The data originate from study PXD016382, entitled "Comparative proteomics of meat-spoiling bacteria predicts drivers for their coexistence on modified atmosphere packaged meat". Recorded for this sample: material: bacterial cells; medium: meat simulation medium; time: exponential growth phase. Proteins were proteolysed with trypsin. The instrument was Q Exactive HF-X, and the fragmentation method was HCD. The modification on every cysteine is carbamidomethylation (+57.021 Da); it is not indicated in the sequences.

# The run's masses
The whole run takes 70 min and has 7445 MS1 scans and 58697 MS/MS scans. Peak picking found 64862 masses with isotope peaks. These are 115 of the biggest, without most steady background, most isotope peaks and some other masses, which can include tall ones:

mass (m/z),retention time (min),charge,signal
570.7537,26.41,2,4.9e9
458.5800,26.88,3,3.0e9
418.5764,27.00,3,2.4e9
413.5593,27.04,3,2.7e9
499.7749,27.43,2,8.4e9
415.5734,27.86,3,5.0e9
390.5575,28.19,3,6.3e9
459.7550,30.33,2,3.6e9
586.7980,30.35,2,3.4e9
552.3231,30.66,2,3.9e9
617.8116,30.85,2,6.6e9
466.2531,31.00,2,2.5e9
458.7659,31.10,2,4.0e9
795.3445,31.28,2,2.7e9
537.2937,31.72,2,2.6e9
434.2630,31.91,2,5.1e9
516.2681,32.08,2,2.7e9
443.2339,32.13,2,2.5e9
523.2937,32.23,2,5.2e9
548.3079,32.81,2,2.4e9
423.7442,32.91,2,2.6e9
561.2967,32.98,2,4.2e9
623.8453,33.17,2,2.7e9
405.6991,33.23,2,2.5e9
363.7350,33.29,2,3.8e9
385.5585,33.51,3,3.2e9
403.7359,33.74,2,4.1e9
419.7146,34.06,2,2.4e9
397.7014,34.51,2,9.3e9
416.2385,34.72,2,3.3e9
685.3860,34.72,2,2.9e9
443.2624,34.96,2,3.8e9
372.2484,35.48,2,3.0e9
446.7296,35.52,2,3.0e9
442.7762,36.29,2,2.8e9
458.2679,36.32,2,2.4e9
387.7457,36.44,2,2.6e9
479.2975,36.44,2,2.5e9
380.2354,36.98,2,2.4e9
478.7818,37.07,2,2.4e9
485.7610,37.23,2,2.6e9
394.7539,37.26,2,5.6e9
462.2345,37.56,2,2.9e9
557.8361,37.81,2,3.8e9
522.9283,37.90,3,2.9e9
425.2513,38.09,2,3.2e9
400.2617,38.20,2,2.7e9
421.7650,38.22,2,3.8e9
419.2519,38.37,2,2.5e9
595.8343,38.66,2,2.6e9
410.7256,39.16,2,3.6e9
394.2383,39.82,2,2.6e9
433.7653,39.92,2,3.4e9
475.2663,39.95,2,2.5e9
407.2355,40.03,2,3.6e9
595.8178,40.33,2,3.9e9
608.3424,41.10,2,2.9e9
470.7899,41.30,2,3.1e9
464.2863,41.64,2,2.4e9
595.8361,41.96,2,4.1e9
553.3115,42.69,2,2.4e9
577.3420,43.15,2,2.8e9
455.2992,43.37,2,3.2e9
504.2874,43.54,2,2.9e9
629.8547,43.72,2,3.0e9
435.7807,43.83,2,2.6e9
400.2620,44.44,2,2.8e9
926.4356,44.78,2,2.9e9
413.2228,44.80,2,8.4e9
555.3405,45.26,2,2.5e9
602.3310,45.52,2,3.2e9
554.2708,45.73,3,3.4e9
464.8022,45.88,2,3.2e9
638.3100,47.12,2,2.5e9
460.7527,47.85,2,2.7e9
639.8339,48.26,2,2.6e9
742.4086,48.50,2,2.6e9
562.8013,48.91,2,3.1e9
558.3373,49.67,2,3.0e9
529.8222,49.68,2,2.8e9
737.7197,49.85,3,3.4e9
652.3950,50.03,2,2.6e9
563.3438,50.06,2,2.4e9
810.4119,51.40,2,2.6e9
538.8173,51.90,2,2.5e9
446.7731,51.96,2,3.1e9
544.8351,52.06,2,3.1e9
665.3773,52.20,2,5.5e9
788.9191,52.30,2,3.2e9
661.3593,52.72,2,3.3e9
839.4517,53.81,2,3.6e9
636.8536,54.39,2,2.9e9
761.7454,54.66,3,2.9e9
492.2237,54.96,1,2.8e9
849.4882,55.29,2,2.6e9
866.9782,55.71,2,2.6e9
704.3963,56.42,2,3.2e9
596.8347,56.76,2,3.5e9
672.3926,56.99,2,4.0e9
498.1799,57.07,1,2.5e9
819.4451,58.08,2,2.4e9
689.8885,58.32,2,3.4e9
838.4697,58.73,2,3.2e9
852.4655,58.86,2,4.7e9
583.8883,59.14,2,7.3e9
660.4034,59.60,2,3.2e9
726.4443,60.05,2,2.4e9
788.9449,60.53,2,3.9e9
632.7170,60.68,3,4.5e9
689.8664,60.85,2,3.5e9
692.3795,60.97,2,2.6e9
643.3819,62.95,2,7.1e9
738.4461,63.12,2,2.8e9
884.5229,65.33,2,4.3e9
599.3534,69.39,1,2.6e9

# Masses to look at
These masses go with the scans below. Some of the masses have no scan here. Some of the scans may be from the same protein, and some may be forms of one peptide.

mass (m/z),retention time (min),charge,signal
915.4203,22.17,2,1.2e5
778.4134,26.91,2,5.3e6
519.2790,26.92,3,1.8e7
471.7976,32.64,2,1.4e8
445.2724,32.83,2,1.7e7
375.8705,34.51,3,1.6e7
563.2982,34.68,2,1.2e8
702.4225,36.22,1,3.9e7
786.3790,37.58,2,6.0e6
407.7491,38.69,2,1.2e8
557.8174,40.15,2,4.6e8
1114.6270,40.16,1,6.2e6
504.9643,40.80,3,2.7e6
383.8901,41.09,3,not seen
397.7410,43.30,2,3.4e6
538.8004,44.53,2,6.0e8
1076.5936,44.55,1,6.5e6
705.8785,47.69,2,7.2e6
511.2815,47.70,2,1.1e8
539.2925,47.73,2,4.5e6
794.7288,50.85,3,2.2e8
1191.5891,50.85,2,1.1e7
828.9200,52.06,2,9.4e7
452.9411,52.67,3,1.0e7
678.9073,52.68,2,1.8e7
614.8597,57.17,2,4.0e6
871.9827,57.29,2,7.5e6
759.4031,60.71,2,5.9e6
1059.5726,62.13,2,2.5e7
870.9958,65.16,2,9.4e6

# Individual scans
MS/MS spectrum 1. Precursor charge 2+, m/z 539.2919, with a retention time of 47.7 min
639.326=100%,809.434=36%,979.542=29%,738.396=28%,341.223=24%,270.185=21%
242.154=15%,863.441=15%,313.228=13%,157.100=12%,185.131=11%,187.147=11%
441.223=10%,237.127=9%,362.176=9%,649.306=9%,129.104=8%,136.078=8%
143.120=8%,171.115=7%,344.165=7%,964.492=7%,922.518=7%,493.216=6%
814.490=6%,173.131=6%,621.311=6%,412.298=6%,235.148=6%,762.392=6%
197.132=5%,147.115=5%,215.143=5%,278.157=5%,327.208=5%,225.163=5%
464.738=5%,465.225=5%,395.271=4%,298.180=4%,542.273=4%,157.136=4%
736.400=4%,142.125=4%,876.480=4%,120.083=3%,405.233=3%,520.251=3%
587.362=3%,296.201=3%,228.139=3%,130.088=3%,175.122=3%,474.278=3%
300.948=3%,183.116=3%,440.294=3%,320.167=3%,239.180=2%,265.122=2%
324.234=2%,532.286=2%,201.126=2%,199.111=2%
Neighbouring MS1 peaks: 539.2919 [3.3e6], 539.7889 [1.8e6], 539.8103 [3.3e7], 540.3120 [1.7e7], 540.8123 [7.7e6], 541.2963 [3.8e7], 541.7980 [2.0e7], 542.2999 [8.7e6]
Assignment: ITTLEN(deam)MVR, probability 90%
From: Transcription elongation factor GreA (greA, A0A1D2L036)
Assignments:
863.441 → y7
187.147 → a2
649.306 → y5
964.492 → y8
762.392 → y6
197.132 → b2-18
215.143 → b2
298.180 → b3-18
405.233 → y3
175.122 → y1

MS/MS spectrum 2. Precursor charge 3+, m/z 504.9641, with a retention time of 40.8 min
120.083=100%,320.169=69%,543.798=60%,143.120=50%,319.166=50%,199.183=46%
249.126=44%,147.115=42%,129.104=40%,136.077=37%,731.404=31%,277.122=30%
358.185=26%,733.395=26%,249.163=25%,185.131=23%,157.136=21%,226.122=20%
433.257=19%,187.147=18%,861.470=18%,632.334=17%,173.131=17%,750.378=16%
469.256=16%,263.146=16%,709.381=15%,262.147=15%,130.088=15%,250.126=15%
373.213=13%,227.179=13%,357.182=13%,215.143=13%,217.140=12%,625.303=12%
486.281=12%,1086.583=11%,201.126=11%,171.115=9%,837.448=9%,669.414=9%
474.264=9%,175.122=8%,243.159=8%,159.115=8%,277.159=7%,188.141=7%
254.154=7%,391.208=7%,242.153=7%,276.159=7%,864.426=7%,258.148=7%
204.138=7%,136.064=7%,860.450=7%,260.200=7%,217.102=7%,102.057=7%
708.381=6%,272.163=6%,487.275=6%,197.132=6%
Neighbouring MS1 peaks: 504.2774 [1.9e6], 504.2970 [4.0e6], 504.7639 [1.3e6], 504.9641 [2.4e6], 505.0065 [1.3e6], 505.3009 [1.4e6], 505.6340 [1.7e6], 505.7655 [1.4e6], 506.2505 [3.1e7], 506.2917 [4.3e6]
Assignment: IITVPQKGELQMR, probability 90%
From: Nuclease SbcCD subunit D (sbcD, A0A2X0QUS5)
Assignments:
543.798 → y9^2+
199.183 → a2
358.185 → y6-18^2+
861.470 → y7
227.179 → b2
1086.583 → y9
175.122 → y1
102.057 → immonium E

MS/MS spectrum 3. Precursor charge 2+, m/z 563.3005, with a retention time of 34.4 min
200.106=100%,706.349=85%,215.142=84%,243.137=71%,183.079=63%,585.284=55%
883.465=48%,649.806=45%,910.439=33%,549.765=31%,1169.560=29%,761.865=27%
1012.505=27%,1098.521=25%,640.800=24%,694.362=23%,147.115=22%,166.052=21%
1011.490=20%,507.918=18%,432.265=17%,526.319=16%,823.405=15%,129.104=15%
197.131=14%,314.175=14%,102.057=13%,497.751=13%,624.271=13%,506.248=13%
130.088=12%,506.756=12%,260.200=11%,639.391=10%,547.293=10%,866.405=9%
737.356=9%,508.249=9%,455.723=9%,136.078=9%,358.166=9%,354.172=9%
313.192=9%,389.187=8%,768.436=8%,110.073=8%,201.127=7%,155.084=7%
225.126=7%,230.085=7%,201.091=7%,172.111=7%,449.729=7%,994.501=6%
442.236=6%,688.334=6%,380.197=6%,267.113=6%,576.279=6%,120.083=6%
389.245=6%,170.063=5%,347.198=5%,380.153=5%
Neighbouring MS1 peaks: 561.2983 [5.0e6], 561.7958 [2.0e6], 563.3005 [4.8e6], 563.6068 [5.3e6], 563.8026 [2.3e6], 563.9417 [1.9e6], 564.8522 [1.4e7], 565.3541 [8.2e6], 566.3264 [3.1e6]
Assignment: LEDEIHELK, probability 98%
From: Transcription elongation factor GreA (greA, A0A1D2L036)
Assignments:
215.142 → a2
243.137 → b2
883.465 → y7
1012.505 → y8
147.115 → y1
129.104 → y1-18
102.057 → immonium E
497.751 → y8-18^2+
130.088 → y1-17
506.756 → y8^2+
260.200 → y2
639.391 → y5
866.405 → b7
737.356 → b6
358.166 → b3
768.436 → y6
110.073 → immonium H
225.126 → b2-18
994.501 → y8-18
442.236 → y7^2+
380.197 → internal-EIH
389.245 → y3

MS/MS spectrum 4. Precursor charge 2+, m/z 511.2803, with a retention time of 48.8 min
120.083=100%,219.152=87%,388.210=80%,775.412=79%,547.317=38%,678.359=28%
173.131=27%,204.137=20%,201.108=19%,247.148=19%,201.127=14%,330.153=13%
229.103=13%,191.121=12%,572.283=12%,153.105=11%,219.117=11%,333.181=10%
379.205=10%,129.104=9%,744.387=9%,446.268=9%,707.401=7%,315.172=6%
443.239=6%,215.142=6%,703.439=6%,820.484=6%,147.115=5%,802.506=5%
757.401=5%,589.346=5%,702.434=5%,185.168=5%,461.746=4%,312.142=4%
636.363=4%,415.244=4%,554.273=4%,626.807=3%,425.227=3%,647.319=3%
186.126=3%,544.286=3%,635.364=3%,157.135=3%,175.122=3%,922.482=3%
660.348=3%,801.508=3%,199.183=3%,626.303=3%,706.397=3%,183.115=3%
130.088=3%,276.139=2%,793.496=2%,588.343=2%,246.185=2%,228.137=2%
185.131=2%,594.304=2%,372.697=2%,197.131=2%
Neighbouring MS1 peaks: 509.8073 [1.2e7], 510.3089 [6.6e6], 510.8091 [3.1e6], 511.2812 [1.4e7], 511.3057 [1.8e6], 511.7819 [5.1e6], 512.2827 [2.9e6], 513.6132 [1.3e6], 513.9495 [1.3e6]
Assignment: VFPMTLEGK, probability 99%
From: Transcription elongation factor GreA (greA, A0A1D2L036)
Assignments:
120.083 → immonium F
219.152 → a2
388.210 → y7^2+
775.412 → y7
547.317 → y5
678.359 → y6
204.137 → y2
201.108 → internal-PM-28
247.148 → b2
330.153 → internal-PMT
229.103 → internal-PM
572.283 → internal-PMTLE
333.181 → y3
379.205 → y7-18^2+
129.104 → y1-18
446.268 → y4
315.172 → y3-18
443.239 → internal-PMTL
215.142 → internal-TL
147.115 → y1
757.401 → y7-18
461.746 → y8^2+
312.142 → internal-PMT-18
186.126 → y2-18
922.482 → y8
660.348 → y6-18
130.088 → y1-17
197.131 → internal-TL-18

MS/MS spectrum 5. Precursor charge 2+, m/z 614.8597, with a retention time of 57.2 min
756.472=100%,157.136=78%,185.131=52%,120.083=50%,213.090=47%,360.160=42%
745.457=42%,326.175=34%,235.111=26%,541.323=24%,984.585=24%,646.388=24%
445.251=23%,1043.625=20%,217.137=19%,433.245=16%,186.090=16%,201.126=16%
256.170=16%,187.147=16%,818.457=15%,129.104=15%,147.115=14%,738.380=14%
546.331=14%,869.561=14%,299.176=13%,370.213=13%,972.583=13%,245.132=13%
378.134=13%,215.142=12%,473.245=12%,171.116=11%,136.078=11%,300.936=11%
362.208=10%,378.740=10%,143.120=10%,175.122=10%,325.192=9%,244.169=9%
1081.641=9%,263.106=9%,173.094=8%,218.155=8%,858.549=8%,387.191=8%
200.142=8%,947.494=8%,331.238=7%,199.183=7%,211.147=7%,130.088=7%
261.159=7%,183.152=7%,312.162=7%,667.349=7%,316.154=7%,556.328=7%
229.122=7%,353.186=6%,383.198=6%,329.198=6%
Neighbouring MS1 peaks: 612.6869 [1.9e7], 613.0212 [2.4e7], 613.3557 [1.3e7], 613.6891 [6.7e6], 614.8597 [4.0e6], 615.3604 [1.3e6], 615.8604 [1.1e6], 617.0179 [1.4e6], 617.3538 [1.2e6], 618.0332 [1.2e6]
Assignment: FPDLPIIATGGK, probability 99%
From: Hydrolase (BTBSAS_300013, A0A1D2KFI1)
Assignments:
756.472 → y8
120.083 → immonium F
360.160 → b3
326.175 → internal-PDL
541.323 → y11^2+
984.585 → y10
445.251 → a4
217.137 → a2
433.245 → y5
129.104 → y1-18
147.115 → y1
546.331 → y6
869.561 → y9
245.132 → b2
473.245 → b4
362.208 → y4
378.740 → y8^2+
1081.641 → y11
130.088 → y1-17
261.159 → y3
Likely also present: AIANIVSEVIAK, 2+, precursor 614.38. Ions: b2 185.131, b3 256.170, y3 331.238, b4 370.213, y6 646.388, y7 745.457, y9 972.583, y10 1043.625

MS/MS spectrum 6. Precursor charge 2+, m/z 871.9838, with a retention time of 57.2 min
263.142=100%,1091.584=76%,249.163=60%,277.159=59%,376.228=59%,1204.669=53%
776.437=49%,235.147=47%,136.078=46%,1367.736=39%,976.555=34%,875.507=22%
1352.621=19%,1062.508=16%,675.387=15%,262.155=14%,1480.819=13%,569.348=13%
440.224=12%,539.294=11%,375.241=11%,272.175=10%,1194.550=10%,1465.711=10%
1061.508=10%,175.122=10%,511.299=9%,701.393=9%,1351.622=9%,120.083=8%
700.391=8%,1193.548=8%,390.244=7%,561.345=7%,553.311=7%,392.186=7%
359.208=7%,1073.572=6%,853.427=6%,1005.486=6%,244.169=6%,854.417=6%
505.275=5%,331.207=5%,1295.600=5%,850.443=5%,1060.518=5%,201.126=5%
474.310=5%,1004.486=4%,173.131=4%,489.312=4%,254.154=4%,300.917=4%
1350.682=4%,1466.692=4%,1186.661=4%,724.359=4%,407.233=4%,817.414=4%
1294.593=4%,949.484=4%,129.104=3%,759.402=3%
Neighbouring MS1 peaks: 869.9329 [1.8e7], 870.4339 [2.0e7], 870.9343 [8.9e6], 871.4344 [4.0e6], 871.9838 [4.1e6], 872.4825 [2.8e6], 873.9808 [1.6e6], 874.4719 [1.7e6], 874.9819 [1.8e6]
Assignment: VYLYLDTVTNSVISR, probability 99%
From: Uncharacterized protein (BTBSAS_10172, A0A1D2LE98)
Assignments:
263.142 → b2
1091.584 → y10
249.163 → internal-YL-28
277.159 → internal-YL
376.228 → b3
1204.669 → y11
776.437 → y7
235.147 → a2
136.078 → immonium Y
1367.736 → y12
976.555 → y9
875.507 → y8
675.387 → y6
262.155 → y2
1480.819 → y13
440.224 → internal-YLY
539.294 → b4
375.241 → y3
175.122 → y1
511.299 → a4
390.244 → internal-LYL
561.345 → y5
553.311 → internal-YLYL
392.186 → internal-YLD
1073.572 → y10-18
505.275 → internal-LYLD
850.443 → b7-18
201.126 → internal-TV
474.310 → y4
173.131 → internal-TV-28
1186.661 → y11-18

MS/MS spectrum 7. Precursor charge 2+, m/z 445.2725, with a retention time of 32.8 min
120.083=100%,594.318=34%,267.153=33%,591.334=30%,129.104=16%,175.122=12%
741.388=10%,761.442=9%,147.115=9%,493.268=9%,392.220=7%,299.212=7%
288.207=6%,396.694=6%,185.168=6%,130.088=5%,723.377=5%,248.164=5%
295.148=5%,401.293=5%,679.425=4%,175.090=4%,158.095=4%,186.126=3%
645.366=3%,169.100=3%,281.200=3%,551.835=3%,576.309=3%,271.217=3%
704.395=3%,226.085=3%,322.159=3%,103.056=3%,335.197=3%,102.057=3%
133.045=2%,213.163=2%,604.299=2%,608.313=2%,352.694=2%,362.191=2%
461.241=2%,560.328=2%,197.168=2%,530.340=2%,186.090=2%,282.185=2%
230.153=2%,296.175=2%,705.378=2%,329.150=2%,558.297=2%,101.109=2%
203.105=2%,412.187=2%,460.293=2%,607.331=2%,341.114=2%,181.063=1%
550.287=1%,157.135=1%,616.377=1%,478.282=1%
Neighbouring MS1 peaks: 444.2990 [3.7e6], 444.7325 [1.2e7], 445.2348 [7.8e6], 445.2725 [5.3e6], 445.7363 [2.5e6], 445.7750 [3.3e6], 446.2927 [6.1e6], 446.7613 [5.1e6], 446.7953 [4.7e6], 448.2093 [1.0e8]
Assignment: KGIPFTAR, probability 90%
From: (P)ppGpp synthetase (relQ, A0A2X0Q2E7)
Assignments:
120.083 → immonium F
591.334 → y5
175.122 → y1
761.442 → y7
299.212 → b3
158.095 → y1-17
186.126 → b2
169.100 → b2-17
281.200 → b3-18
271.217 → a3
282.185 → b3-17
101.109 → a1

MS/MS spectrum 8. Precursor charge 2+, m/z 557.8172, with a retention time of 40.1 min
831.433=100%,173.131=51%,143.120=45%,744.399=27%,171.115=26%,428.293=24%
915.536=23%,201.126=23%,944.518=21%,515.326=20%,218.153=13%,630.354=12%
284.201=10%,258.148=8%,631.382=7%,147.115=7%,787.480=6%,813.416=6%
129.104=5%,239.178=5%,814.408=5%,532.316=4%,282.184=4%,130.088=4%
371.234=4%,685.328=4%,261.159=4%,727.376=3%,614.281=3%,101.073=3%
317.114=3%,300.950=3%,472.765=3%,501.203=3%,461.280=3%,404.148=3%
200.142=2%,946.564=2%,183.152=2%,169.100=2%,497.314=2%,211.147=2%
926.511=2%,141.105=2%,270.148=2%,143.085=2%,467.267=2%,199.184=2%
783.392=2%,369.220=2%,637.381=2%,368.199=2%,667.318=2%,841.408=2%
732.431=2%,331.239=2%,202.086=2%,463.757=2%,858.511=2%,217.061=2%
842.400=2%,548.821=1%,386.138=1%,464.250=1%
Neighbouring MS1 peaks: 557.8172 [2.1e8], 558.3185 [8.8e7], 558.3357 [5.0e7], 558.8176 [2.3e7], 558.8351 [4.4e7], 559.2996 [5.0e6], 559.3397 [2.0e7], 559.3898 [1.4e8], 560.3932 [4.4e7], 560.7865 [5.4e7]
Assignment: GLISNDSPIAK, probability 99%
From: Transcription elongation factor GreA (greA, A0A1D2L036)
Assignments:
831.433 → y8
143.120 → a2
744.399 → y7
171.115 → b2
428.293 → y4
201.126 → y2-17
944.518 → y9
515.326 → y5
218.153 → y2
630.354 → y6
284.201 → b3
147.115 → y1
813.416 → y8-18
129.104 → y1-18
814.408 → y8-17
282.184 → internal-PIA
130.088 → y1-17
371.234 → b4
727.376 → y7-17
317.114 → internal-SND
472.765 → y9^2+
404.148 → internal-SNDS
200.142 → y2-18
183.152 → internal-PI-28
497.314 → y5-18
211.147 → internal-PI
926.511 → y9-18
467.267 → b5-18
369.220 → internal-SPIA
331.239 → y3
202.086 → internal-SN
463.757 → y9-18^2+
464.250 → y9-17^2+

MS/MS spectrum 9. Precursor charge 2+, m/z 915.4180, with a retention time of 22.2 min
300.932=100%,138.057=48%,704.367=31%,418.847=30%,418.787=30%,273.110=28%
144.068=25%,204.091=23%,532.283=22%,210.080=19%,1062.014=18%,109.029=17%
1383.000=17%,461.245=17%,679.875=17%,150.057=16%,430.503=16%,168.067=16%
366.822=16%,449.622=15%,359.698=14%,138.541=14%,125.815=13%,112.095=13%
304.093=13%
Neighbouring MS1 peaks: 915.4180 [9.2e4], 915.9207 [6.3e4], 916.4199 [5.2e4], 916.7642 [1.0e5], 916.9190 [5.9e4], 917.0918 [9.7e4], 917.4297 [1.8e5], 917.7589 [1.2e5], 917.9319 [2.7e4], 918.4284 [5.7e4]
Assignment: no reliable match

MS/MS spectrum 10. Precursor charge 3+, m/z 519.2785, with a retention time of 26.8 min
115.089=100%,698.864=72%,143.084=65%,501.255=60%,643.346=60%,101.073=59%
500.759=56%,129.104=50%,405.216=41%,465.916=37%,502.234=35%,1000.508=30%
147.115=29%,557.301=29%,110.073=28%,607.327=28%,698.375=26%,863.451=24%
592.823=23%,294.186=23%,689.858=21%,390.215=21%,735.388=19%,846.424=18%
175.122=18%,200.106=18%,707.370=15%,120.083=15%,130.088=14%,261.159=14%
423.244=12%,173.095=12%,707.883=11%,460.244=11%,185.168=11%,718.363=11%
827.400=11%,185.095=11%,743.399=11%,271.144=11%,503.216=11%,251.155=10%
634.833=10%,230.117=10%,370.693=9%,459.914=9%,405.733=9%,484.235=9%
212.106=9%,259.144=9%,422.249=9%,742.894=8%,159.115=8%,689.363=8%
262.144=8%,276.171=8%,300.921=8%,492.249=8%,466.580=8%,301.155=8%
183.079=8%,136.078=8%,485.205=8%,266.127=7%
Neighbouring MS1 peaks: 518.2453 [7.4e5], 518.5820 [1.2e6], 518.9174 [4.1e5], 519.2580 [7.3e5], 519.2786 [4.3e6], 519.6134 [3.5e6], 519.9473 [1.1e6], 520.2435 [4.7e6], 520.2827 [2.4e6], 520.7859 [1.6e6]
Assignment: AAQTAIHQQGQQFK, probability 99%
From: Nuclease SbcCD subunit D (sbcD, A0A2X0QUS5)
Assignments:
115.089 → a2
698.864 → y12-17^2+
143.084 → b2
643.346 → y11^2+
101.073 → immonium Q
500.759 → y8^2+
129.104 → y1-18
405.216 → y3-17
1000.508 → y8
147.115 → y1
557.301 → y9^2+
110.073 → immonium H
607.327 → y5
698.375 → y12-18^2+
863.451 → y7
592.823 → y10^2+
294.186 → y2
735.388 → y6
846.424 → y7-17
200.106 → internal-AQ
707.370 → y12^2+
120.083 → immonium F
130.088 → y1-17
423.244 → internal-TAIH
173.095 → internal-TA
718.363 → y6-17
743.399 → y13^2+ 13C
271.144 → b3
251.155 → internal-IH
634.833 → y11-17^2+
230.117 → internal-QT
212.106 → internal-QT-18
422.249 → y3
742.894 → y13^2+
492.249 → y8-17^2+
301.155 → internal-AQT
266.127 → internal-HQ

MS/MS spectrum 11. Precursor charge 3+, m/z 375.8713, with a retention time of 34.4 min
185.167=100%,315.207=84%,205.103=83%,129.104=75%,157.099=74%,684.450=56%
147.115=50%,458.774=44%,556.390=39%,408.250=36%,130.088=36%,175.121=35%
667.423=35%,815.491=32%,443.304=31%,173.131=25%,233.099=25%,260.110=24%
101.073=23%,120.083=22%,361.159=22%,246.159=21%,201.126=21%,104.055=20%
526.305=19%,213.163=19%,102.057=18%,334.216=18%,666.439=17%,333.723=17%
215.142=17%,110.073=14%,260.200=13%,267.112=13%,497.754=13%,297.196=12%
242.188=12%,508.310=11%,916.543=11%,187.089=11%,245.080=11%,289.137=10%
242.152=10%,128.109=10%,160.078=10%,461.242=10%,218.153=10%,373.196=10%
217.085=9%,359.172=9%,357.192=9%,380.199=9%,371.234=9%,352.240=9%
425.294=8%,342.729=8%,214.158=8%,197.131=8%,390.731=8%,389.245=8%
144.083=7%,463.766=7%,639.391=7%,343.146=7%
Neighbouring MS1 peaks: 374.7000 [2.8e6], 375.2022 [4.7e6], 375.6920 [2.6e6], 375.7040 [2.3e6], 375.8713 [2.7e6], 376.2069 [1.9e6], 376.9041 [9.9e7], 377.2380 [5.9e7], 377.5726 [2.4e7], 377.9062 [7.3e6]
The same neutral mass as scan 3, at another charge and at about the same time. The peaks in common include scan 3's y1, y2, y3 and y5.
Assignment: LEDEIHELK, probability 90%
From: Transcription elongation factor GreA (greA, A0A1D2L036)
Assignments:
129.104 → y1-18
147.115 → y1
130.088 → y1-17
526.305 → y4
102.057 → immonium E
215.142 → a2
110.073 → immonium H
260.200 → y2
497.754 → y8-18^2+
242.188 → y2-18
371.234 → y3-18
389.245 → y3
639.391 → y5

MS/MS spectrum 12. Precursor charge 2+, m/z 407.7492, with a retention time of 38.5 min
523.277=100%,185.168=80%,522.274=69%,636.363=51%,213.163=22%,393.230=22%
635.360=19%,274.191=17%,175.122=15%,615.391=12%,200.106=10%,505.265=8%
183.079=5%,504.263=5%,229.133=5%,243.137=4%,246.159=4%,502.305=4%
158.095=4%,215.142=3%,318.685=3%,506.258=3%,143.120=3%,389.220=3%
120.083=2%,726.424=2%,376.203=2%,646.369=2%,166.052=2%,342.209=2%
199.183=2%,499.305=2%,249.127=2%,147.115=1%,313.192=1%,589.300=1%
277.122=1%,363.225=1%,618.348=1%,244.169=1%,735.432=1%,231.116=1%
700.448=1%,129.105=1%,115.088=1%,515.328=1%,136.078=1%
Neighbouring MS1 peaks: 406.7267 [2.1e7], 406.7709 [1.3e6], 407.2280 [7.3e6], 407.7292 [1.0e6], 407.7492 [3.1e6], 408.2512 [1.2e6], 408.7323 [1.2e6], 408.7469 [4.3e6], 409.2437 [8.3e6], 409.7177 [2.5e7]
Assignment: AQLIDVR, probability 98%
From: Putative sulfur transferase (yqhL, A0A2X0QVP0)
Assignments:
274.191 → y2
175.122 → y1
615.391 → y5
200.106 → b2
183.079 → b2-17
502.305 → y4
158.095 → y1-17
389.220 → y3
726.424 → y6-17
342.209 → internal-LID
313.192 → b3
363.225 → y6-18^2+

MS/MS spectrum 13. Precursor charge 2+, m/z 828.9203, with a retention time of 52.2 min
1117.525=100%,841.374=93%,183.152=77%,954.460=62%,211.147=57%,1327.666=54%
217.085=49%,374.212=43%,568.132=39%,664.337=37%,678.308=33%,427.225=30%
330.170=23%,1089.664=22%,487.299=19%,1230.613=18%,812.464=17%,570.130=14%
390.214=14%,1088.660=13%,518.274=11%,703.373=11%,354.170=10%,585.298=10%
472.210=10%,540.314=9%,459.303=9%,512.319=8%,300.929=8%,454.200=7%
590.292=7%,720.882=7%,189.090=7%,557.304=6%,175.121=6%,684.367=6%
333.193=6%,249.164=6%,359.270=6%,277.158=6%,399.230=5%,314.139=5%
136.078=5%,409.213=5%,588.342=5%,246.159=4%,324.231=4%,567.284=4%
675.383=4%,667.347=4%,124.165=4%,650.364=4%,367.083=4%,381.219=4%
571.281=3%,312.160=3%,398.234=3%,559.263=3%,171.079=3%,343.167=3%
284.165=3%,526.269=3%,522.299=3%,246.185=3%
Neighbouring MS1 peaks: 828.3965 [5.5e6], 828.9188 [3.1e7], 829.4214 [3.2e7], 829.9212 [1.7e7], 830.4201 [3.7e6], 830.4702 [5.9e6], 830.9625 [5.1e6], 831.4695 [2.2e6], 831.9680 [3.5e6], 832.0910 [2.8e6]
Assignment: TDLPIYIYCQGSAR, probability 99%
From: Putative sulfur transferase (yqhL, A0A2X0QVP0)
Assignments:
1117.525 → y9
841.374 → y7
183.152 → internal-LP-28
954.460 → y8
211.147 → internal-LP
1327.666 → y11
217.085 → b2
374.212 → internal-PIY
664.337 → y11^2+
678.308 → y6
427.225 → b4
330.170 → b3
487.299 → internal-LPIY
1230.613 → y10
390.214 → y4
518.274 → y5
703.373 → b6
540.314 → b5
512.319 → a5
720.882 → y12^2+
189.090 → a2
175.121 → y1
333.193 → y3
249.164 → internal-IY-28
277.158 → internal-IY
399.230 → a4
136.078 → immonium Y
409.213 → b4-18
246.159 → y2
324.231 → internal-LPI
675.383 → a6
650.364 → internal-PIYIY
312.160 → b3-18
559.263 → y9^2+
522.299 → b5-18

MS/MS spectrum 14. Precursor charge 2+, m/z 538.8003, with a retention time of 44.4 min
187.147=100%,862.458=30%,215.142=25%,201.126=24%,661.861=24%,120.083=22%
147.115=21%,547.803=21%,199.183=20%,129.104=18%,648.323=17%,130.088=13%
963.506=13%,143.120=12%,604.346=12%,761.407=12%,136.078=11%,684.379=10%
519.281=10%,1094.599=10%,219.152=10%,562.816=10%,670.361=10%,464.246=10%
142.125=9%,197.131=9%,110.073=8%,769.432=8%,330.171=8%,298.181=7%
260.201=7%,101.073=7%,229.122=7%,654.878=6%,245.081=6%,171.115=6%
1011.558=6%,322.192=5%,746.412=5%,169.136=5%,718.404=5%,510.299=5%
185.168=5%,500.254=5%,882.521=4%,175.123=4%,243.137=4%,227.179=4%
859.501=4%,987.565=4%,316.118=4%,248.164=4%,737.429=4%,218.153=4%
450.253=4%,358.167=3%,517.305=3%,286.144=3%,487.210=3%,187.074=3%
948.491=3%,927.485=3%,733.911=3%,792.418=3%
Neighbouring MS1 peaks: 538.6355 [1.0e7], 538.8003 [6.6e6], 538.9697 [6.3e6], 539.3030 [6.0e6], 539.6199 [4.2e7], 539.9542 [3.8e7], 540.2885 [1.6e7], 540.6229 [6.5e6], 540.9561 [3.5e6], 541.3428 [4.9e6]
Compared with scan 1, this peptide measures about 0.98 Da lighter. Recurring here: scan 1's b2 and y1. Shifted by that mass: that scan's y5 to 648.323, y6 to 761.407, y7 to 862.458, y8 to 963.506.
Assignment: ITTLENMVR, probability 99%
From: Transcription elongation factor GreA (greA, A0A1D2L036)
Assignments:
187.147 → a2
862.458 → y7
215.142 → b2
648.323 → y5
963.506 → y8
761.407 → y6
519.281 → y4
197.131 → b2-18
298.181 → b3-18
175.123 → y1

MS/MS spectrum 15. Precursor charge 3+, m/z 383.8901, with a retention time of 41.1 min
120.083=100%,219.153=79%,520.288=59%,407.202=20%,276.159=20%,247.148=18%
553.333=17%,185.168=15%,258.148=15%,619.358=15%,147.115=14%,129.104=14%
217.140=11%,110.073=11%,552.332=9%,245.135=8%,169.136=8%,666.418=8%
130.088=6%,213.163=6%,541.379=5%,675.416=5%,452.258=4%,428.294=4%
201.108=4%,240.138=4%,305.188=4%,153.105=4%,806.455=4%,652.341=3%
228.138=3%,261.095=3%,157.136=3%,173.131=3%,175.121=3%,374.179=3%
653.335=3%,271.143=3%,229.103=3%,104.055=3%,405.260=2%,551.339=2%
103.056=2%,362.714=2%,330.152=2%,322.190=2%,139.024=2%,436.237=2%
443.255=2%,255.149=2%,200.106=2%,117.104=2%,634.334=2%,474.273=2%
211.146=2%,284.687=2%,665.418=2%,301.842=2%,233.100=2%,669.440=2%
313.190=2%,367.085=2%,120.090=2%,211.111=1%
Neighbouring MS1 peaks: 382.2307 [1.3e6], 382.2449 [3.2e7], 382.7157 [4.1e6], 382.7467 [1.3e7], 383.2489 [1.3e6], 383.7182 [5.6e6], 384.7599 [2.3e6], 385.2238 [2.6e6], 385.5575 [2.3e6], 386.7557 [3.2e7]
Relative to scan 4, this peptide measures about 128.10 Da heavier. The peaks in common include scan 4's b2 and y1. Moved by the same mass, divided by the ion's charge: that scan's y5 to 675.416 (y6 here), y6 to 806.455 (y7 here), y7^2+ to 452.258 (y8^2+ here).
Assignment: VFPMTLEGKK, probability 90%
From: Transcription elongation factor GreA (greA, A0A1D2L036)
Assignments:
120.083 → immonium F
219.153 → a2
247.148 → b2
147.115 → y1
129.104 → y1-18
130.088 → y1-17
675.416 → y6
452.258 → y8^2+
201.108 → internal-PM-28
806.455 → y7
229.103 → internal-PM
104.055 → immonium M
330.152 → internal-PMT
443.255 → y8-18^2+
301.842 → y8^3+
233.100 → internal-MT

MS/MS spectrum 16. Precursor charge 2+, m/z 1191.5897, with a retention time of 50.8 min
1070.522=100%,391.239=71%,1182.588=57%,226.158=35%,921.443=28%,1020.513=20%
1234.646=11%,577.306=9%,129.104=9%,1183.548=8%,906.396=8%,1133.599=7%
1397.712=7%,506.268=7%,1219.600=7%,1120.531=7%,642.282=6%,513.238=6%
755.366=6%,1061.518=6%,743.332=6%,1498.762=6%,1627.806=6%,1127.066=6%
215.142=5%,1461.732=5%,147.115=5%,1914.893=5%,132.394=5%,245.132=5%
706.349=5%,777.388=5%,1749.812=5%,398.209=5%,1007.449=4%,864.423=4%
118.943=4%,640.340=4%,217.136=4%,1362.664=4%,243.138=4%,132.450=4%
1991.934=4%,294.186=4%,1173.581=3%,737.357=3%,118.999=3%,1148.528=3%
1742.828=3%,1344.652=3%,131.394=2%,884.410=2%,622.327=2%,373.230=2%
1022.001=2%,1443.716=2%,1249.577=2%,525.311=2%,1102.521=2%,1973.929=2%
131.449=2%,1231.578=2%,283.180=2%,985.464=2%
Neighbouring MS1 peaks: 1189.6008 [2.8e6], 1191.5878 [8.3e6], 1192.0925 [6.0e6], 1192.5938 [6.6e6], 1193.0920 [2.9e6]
Assignment: ELPKGDDETYTIVGSAEADPFK, probability 99%
From: Transcription elongation factor GreA (greA, A0A1D2L036)
Assignments:
1070.522 → y20^2+
391.239 → y3
1182.588 → prec-18^2+
226.158 → internal-PK
921.443 → y9
1020.513 → y10
1234.646 → y12
577.306 → y5
129.104 → y1-18
1133.599 → y11
1397.712 → y13
506.268 → y4
1120.531 → a10
642.282 → internal-PKGDDE
513.238 → internal-PKGDD
755.366 → b7
1061.518 → y20-18^2+
1498.762 → y14
1627.806 → y15
1127.066 → y21^2+
215.142 → a2
1461.732 → b13
147.115 → y1
1914.893 → y18
245.132 → internal-PF
706.349 → y6
777.388 → y7
398.209 → internal-PKGD
864.423 → y8
640.340 → b6
217.136 → internal-PF-28
1362.664 → b12
243.138 → b2
1991.934 → b19
294.186 → y2
737.357 → b7-18
1148.528 → b10
1742.828 → y16
1344.652 → b12-18
884.410 → b8
622.327 → b6-18
373.230 → y3-18
1022.001 → y19^2+
1443.716 → b13-18
1249.577 → b11
525.311 → b5
1973.929 → b19-18
283.180 → internal-PKG
985.464 → b9

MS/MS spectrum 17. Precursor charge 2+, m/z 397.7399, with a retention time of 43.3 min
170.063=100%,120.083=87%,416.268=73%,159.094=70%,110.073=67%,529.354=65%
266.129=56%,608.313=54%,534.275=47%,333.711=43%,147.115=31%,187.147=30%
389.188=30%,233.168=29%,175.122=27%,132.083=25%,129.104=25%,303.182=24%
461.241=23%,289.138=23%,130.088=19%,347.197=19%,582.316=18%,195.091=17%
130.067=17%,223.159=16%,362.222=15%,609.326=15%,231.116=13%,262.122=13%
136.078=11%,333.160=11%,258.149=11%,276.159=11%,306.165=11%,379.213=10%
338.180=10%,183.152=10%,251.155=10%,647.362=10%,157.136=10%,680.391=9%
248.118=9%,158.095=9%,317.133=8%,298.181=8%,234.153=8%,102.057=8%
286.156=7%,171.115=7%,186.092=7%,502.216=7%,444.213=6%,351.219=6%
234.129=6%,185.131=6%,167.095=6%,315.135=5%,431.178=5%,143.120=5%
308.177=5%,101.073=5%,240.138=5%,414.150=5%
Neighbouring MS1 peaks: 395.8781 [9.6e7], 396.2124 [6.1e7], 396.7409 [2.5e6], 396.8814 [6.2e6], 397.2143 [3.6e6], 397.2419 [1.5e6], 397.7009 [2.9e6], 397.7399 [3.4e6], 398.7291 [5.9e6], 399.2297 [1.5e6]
Assignment: AGHILGAR, probability 99%
From: Putative sulfur transferase (yqhL, A0A2X0QVP0)
Assignments:
416.268 → y4
110.073 → immonium H
529.354 → y5
266.129 → b3
333.711 → y6^2+
175.122 → y1
303.182 → y3
362.222 → y7^2+
379.213 → b4
248.118 → b3-18
158.095 → y1-17
286.156 → y3-17
351.219 → a4
308.177 → internal-GHI
101.073 → a2

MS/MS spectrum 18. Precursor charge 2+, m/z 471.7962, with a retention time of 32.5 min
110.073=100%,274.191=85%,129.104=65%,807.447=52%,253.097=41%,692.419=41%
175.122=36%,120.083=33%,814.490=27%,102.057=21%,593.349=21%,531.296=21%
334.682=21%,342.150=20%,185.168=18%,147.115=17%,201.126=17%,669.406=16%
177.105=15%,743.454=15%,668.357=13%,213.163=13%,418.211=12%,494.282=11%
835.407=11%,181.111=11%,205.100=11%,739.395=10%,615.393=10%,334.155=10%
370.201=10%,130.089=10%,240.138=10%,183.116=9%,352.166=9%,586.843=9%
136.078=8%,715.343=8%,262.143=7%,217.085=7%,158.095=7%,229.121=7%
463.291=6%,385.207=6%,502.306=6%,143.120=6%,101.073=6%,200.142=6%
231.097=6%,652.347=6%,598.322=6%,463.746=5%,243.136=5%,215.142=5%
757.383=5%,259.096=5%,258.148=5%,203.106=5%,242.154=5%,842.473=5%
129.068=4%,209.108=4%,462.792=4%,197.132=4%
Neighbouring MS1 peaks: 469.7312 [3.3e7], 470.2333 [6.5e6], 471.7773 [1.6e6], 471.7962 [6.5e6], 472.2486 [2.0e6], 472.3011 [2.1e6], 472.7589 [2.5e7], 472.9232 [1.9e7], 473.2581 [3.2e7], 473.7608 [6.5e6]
Compared with scan 12, the neutral mass is about 128.09 Da heavier. Shared peaks include that scan's y1, y2, y4 and y5.
Assignment: KAQLIDVR, probability 99%
From: Putative sulfur transferase (yqhL, A0A2X0QVP0)
Assignments:
274.191 → y2
175.122 → y1
814.490 → y7
669.406 → b6
743.454 → y6
615.393 → y5
183.116 → b2-17
158.095 → y1-17
502.306 → y4
101.073 → immonium Q
200.142 → b2
462.792 → prec-18^2+
Likely also present: HDVVAFTR, 2+, precursor 472.76. Ions: b2 253.097, b3 352.166, y4 494.282, y5 593.349, y6 692.419, y7 807.447

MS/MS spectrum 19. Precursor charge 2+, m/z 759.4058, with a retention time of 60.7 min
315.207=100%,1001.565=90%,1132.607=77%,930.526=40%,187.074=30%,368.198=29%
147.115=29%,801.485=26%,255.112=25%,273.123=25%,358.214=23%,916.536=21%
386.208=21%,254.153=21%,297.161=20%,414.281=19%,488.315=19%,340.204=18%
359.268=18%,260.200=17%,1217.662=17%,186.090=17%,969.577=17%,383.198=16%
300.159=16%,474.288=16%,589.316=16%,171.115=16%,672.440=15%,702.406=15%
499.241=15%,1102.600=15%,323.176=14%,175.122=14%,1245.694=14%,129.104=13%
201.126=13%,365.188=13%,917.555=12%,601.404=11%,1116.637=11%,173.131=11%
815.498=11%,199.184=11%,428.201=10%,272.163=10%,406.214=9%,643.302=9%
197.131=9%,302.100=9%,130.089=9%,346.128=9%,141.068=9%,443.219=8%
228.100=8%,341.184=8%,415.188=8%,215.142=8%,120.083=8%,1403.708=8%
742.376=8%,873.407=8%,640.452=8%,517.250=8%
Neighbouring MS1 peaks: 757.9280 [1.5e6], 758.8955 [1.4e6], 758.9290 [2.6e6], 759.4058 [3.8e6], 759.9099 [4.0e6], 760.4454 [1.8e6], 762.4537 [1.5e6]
Assignment: GGASLMAEEALEVLK, probability 99%
From: Hydroxymethylpyrimidine/phosphomethylpyrimidine kinase (thiD, A0A2X0RQJ5)
Assignments:
1001.565 → y9
1132.607 → y10
930.526 → y8
368.198 → b5-18
147.115 → y1
801.485 → y7
255.112 → b4-18
273.123 → b4
358.214 → a5
386.208 → b5
254.153 → internal-ASL-18
488.315 → y4
359.268 → y3
260.200 → y2
186.090 → b3
672.440 → y6
499.241 → b6-18
1245.694 → y11
129.104 → y1-18
201.126 → internal-SL
601.404 → y5
173.131 → internal-SL-28
272.163 → internal-ASL
130.089 → y1-17
443.219 → internal-EEAL
517.250 → b6
Likely also present: IGEDGETLIDWIR, 2+, precursor 758.90. Ions: b2 171.115, y1 175.122, b3 300.159, b4 415.188, y3 474.288, y4 589.316, y5 702.406, y7 916.536, y9 1102.600, y12 1403.708

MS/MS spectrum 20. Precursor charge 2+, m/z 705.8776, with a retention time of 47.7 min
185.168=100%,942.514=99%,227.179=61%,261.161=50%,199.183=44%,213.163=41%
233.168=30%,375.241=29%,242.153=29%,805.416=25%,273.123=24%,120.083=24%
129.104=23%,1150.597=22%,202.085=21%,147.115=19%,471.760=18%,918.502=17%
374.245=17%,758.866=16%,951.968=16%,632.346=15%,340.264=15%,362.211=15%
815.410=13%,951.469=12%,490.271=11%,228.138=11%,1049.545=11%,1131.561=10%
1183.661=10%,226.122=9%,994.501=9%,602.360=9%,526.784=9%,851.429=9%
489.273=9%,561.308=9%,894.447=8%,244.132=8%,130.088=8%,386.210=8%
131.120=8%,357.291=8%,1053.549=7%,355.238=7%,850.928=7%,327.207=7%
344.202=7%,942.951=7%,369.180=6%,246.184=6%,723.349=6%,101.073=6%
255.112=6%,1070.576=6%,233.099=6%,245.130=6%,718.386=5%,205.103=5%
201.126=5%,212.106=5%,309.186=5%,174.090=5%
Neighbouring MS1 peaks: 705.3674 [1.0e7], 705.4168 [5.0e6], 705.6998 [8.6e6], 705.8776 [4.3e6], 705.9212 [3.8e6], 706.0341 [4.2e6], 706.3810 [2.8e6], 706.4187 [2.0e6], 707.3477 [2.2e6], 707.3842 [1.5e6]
Assignment: IFTMLSQQTDVK, probability 99%
From: (P)ppGpp synthetase (relQ, A0A2X0Q2E7)
Assignments:
261.161 → b2
233.168 → a2
805.416 → y7
120.083 → immonium F
129.104 → y1-18
1150.597 → y10
147.115 → y1
918.502 → y8
362.211 → b3
1049.545 → y9
130.088 → y1-17
344.202 → b3-18
246.184 → y2
101.073 → immonium Q
718.386 → y6
Likely also present: VLNSAIANAEHNYDLDINK, 3+, precursor 705.36. Ions: b2 213.163, b3 327.207, y3 374.245, y4 489.273, y5 602.360, y8 994.501, y9 1131.561

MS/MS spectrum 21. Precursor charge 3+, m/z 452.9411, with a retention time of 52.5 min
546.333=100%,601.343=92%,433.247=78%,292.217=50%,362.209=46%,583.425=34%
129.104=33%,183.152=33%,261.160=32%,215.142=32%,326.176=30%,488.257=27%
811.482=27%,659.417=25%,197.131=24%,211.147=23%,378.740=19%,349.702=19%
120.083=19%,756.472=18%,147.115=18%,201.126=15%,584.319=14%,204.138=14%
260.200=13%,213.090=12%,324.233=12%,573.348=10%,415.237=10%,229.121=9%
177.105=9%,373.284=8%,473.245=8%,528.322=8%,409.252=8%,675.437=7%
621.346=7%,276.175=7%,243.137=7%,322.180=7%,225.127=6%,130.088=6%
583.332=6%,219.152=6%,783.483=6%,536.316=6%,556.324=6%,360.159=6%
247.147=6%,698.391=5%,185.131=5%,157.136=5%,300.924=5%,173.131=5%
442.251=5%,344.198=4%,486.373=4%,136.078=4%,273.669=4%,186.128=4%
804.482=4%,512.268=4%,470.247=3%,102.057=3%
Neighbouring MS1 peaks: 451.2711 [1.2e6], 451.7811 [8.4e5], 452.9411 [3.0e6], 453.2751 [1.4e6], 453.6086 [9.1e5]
Against scan 5, the neutral mass is about 128.10 Da heavier. Shared peaks include scan 5's y1, y3, y4, y5, y6, y8 and y8^2+. Moved by the same mass: that scan's b3 to 488.257 (b4 here), b4 to 601.343 (b5 here).
Assignment: KFPDLPIIATGGK, probability 99%
From: Hydrolase (BTBSAS_300013, A0A1D2KFI1)
Assignments:
546.333 → y6
601.343 → b5
433.247 → y5
362.209 → y4
129.104 → y1-18
183.152 → internal-LP-28
261.160 → y3
326.176 → internal-PDL
488.257 → b4
811.482 → b7
659.417 → y7
211.147 → internal-LP
378.740 → y8^2+
349.702 → b6^2+
120.083 → immonium F
756.472 → y8
147.115 → y1
201.126 → internal-DL-28
584.319 → b5-17
204.138 → y2
213.090 → internal-PD
324.233 → internal-LPI
573.348 → a5
415.237 → y5-18
229.121 → internal-DL
473.245 → internal-FPDL
528.322 → y6-18
276.175 → b2
130.088 → y1-17
583.332 → b5-18
783.483 → a7
536.316 → internal-PDLPI
360.159 → internal-FPD
698.391 → b6
185.131 → internal-IA
157.136 → internal-IA-28
344.198 → y4-18
273.669 → y6^2+
186.128 → y2-18
470.247 → b4-18

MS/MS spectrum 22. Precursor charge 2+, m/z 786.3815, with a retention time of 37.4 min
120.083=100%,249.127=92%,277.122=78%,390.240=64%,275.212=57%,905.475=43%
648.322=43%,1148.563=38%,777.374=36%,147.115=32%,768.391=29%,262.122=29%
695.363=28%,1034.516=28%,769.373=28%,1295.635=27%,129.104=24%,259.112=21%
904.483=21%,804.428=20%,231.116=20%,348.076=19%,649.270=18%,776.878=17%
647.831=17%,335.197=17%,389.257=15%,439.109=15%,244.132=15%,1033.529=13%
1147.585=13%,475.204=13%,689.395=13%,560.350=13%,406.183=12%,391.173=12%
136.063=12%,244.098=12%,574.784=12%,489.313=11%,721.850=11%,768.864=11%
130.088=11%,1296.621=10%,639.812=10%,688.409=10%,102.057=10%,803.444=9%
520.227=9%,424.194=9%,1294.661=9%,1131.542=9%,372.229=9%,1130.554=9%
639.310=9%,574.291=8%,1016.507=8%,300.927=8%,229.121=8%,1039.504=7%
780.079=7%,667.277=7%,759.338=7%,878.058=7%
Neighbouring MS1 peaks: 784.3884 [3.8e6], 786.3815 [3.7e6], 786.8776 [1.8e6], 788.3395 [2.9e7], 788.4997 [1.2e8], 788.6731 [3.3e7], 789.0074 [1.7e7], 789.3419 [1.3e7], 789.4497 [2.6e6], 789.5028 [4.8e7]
Assignment: unknown

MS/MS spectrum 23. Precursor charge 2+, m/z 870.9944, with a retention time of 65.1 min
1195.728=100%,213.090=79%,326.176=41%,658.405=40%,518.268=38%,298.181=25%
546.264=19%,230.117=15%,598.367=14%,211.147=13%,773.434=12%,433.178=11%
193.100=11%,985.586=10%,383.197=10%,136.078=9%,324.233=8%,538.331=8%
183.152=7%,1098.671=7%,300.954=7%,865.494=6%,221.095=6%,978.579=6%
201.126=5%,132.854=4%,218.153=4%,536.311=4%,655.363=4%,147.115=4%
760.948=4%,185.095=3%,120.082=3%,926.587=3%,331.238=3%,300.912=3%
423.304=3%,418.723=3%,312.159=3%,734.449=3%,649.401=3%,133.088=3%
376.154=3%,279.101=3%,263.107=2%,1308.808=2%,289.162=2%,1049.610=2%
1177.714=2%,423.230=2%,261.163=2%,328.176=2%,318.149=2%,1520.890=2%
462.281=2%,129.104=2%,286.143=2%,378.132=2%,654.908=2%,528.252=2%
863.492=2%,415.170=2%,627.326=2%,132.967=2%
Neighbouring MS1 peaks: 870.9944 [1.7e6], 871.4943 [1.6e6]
Assignment: GYPDIPLIVDPVMIAK, probability 99%
From: Hydroxymethylpyrimidine/phosphomethylpyrimidine kinase (thiD, A0A2X0RQJ5)
Assignments:
1195.728 → y11
213.090 → internal-PD
326.176 → internal-PDI
658.405 → y6
518.268 → a5
546.264 → b5
598.367 → y11^2+
211.147 → internal-IP
773.434 → y7
433.178 → b4
193.100 → a2
985.586 → y9
136.078 → immonium Y
324.233 → internal-IPL
538.331 → internal-PLIVD
183.152 → internal-IP-28
1098.671 → y10
221.095 → b2
201.126 → y2-17
218.153 → y2
536.311 → internal-PDIPL
147.115 → y1
760.948 → y14^2+
185.095 → internal-PD-28
331.238 → y3
423.304 → internal-PLIV
312.159 → internal-VDP
649.401 → internal-PDIPLI
376.154 → internal-YPD
1308.808 → y12
1177.714 → y11-18
423.230 → internal-PDIP
328.176 → internal-PVM
318.149 → b3
1520.890 → y14
462.281 → y4
129.104 → y1-18
654.908 → y12^2+
528.252 → b5-18
415.170 → b4-18

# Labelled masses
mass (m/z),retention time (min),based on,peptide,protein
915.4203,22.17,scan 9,unlabelled,-
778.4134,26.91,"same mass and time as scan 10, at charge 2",AAQTAIHQQGQQFK,sbcD
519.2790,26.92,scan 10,AAQTAIHQQGQQFK,sbcD
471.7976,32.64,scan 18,KAQLIDVR,yqhL
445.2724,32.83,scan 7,KGIPFTAR,relQ
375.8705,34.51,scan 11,LEDEIHELK,greA
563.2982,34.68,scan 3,LEDEIHELK,greA
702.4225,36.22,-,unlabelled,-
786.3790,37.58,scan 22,unlabelled,-
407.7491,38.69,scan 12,AQLIDVR,yqhL
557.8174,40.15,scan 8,GLISNDSPIAK,greA
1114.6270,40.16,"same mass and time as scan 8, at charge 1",GLISNDSPIAK,greA
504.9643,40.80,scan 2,IITVPQKGELQMR,sbcD
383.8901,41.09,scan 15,VFPMTLEGKK,greA
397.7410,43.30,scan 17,AGHILGAR,yqhL
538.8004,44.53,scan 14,ITTLENMVR,greA
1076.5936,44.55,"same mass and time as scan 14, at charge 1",ITTLENMVR,greA
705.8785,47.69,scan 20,IFTMLSQQTDVK,relQ
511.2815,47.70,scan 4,VFPMTLEGK,greA
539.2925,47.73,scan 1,ITTLEN(deam)MVR,greA
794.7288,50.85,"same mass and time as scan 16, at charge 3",ELPKGDDETYTIVGSAEADPFK,greA
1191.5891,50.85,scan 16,ELPKGDDETYTIVGSAEADPFK,greA
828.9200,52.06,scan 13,TDLPIYIYCQGSAR,yqhL
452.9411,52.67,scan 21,KFPDLPIIATGGK,Hydrolase (A0A1D2KFI1)
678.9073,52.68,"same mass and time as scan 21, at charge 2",KFPDLPIIATGGK,Hydrolase (A0A1D2KFI1)
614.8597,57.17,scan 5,FPDLPIIATGGK,Hydrolase (A0A1D2KFI1)
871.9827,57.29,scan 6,VYLYLDTVTNSVISR,Uncharacterized protein (A0A1D2LE98)
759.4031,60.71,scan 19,GGASLMAEEALEVLK,thiD
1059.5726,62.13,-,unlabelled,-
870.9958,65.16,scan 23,GYPDIPLIVDPVMIAK,thiD

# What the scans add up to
- Scans 1, 3, 4, 8, 11, 14, 15 and 16: 6 peptides of Transcription elongation factor GreA (greA, A0A1D2L036). These scans cover residues 19-28, 30-38, 78-86 and 111-143 of its 172 residues.
- Scans 2 and 10: 2 peptides of Nuclease SbcCD subunit D (sbcD, A0A2X0QUS5). These scans cover residues 252-264 and 328-341 of its 383 residues.
- Scans 5 and 21: 2 peptides of Hydrolase (BTBSAS_300013, A0A1D2KFI1). These scans cover residues 175-187 of its 234 residues.
- Scans 7 and 20: 2 peptides of (P)ppGpp synthetase (relQ, A0A2X0Q2E7). These scans cover residues 67-74 and 99-110 of its 207 residues.
- Scans 12, 13, 17 and 18: 4 peptides of Putative sulfur transferase (yqhL, A0A2X0QVP0). These scans cover residues 43-50, 57-64 and 80-93 of its 126 residues.
- Scans 19 and 23: 2 peptides of Hydroxymethylpyrimidine/phosphomethylpyrimidine kinase (thiD, A0A2X0RQJ5). These scans cover residues 96-126 of its 270 residues.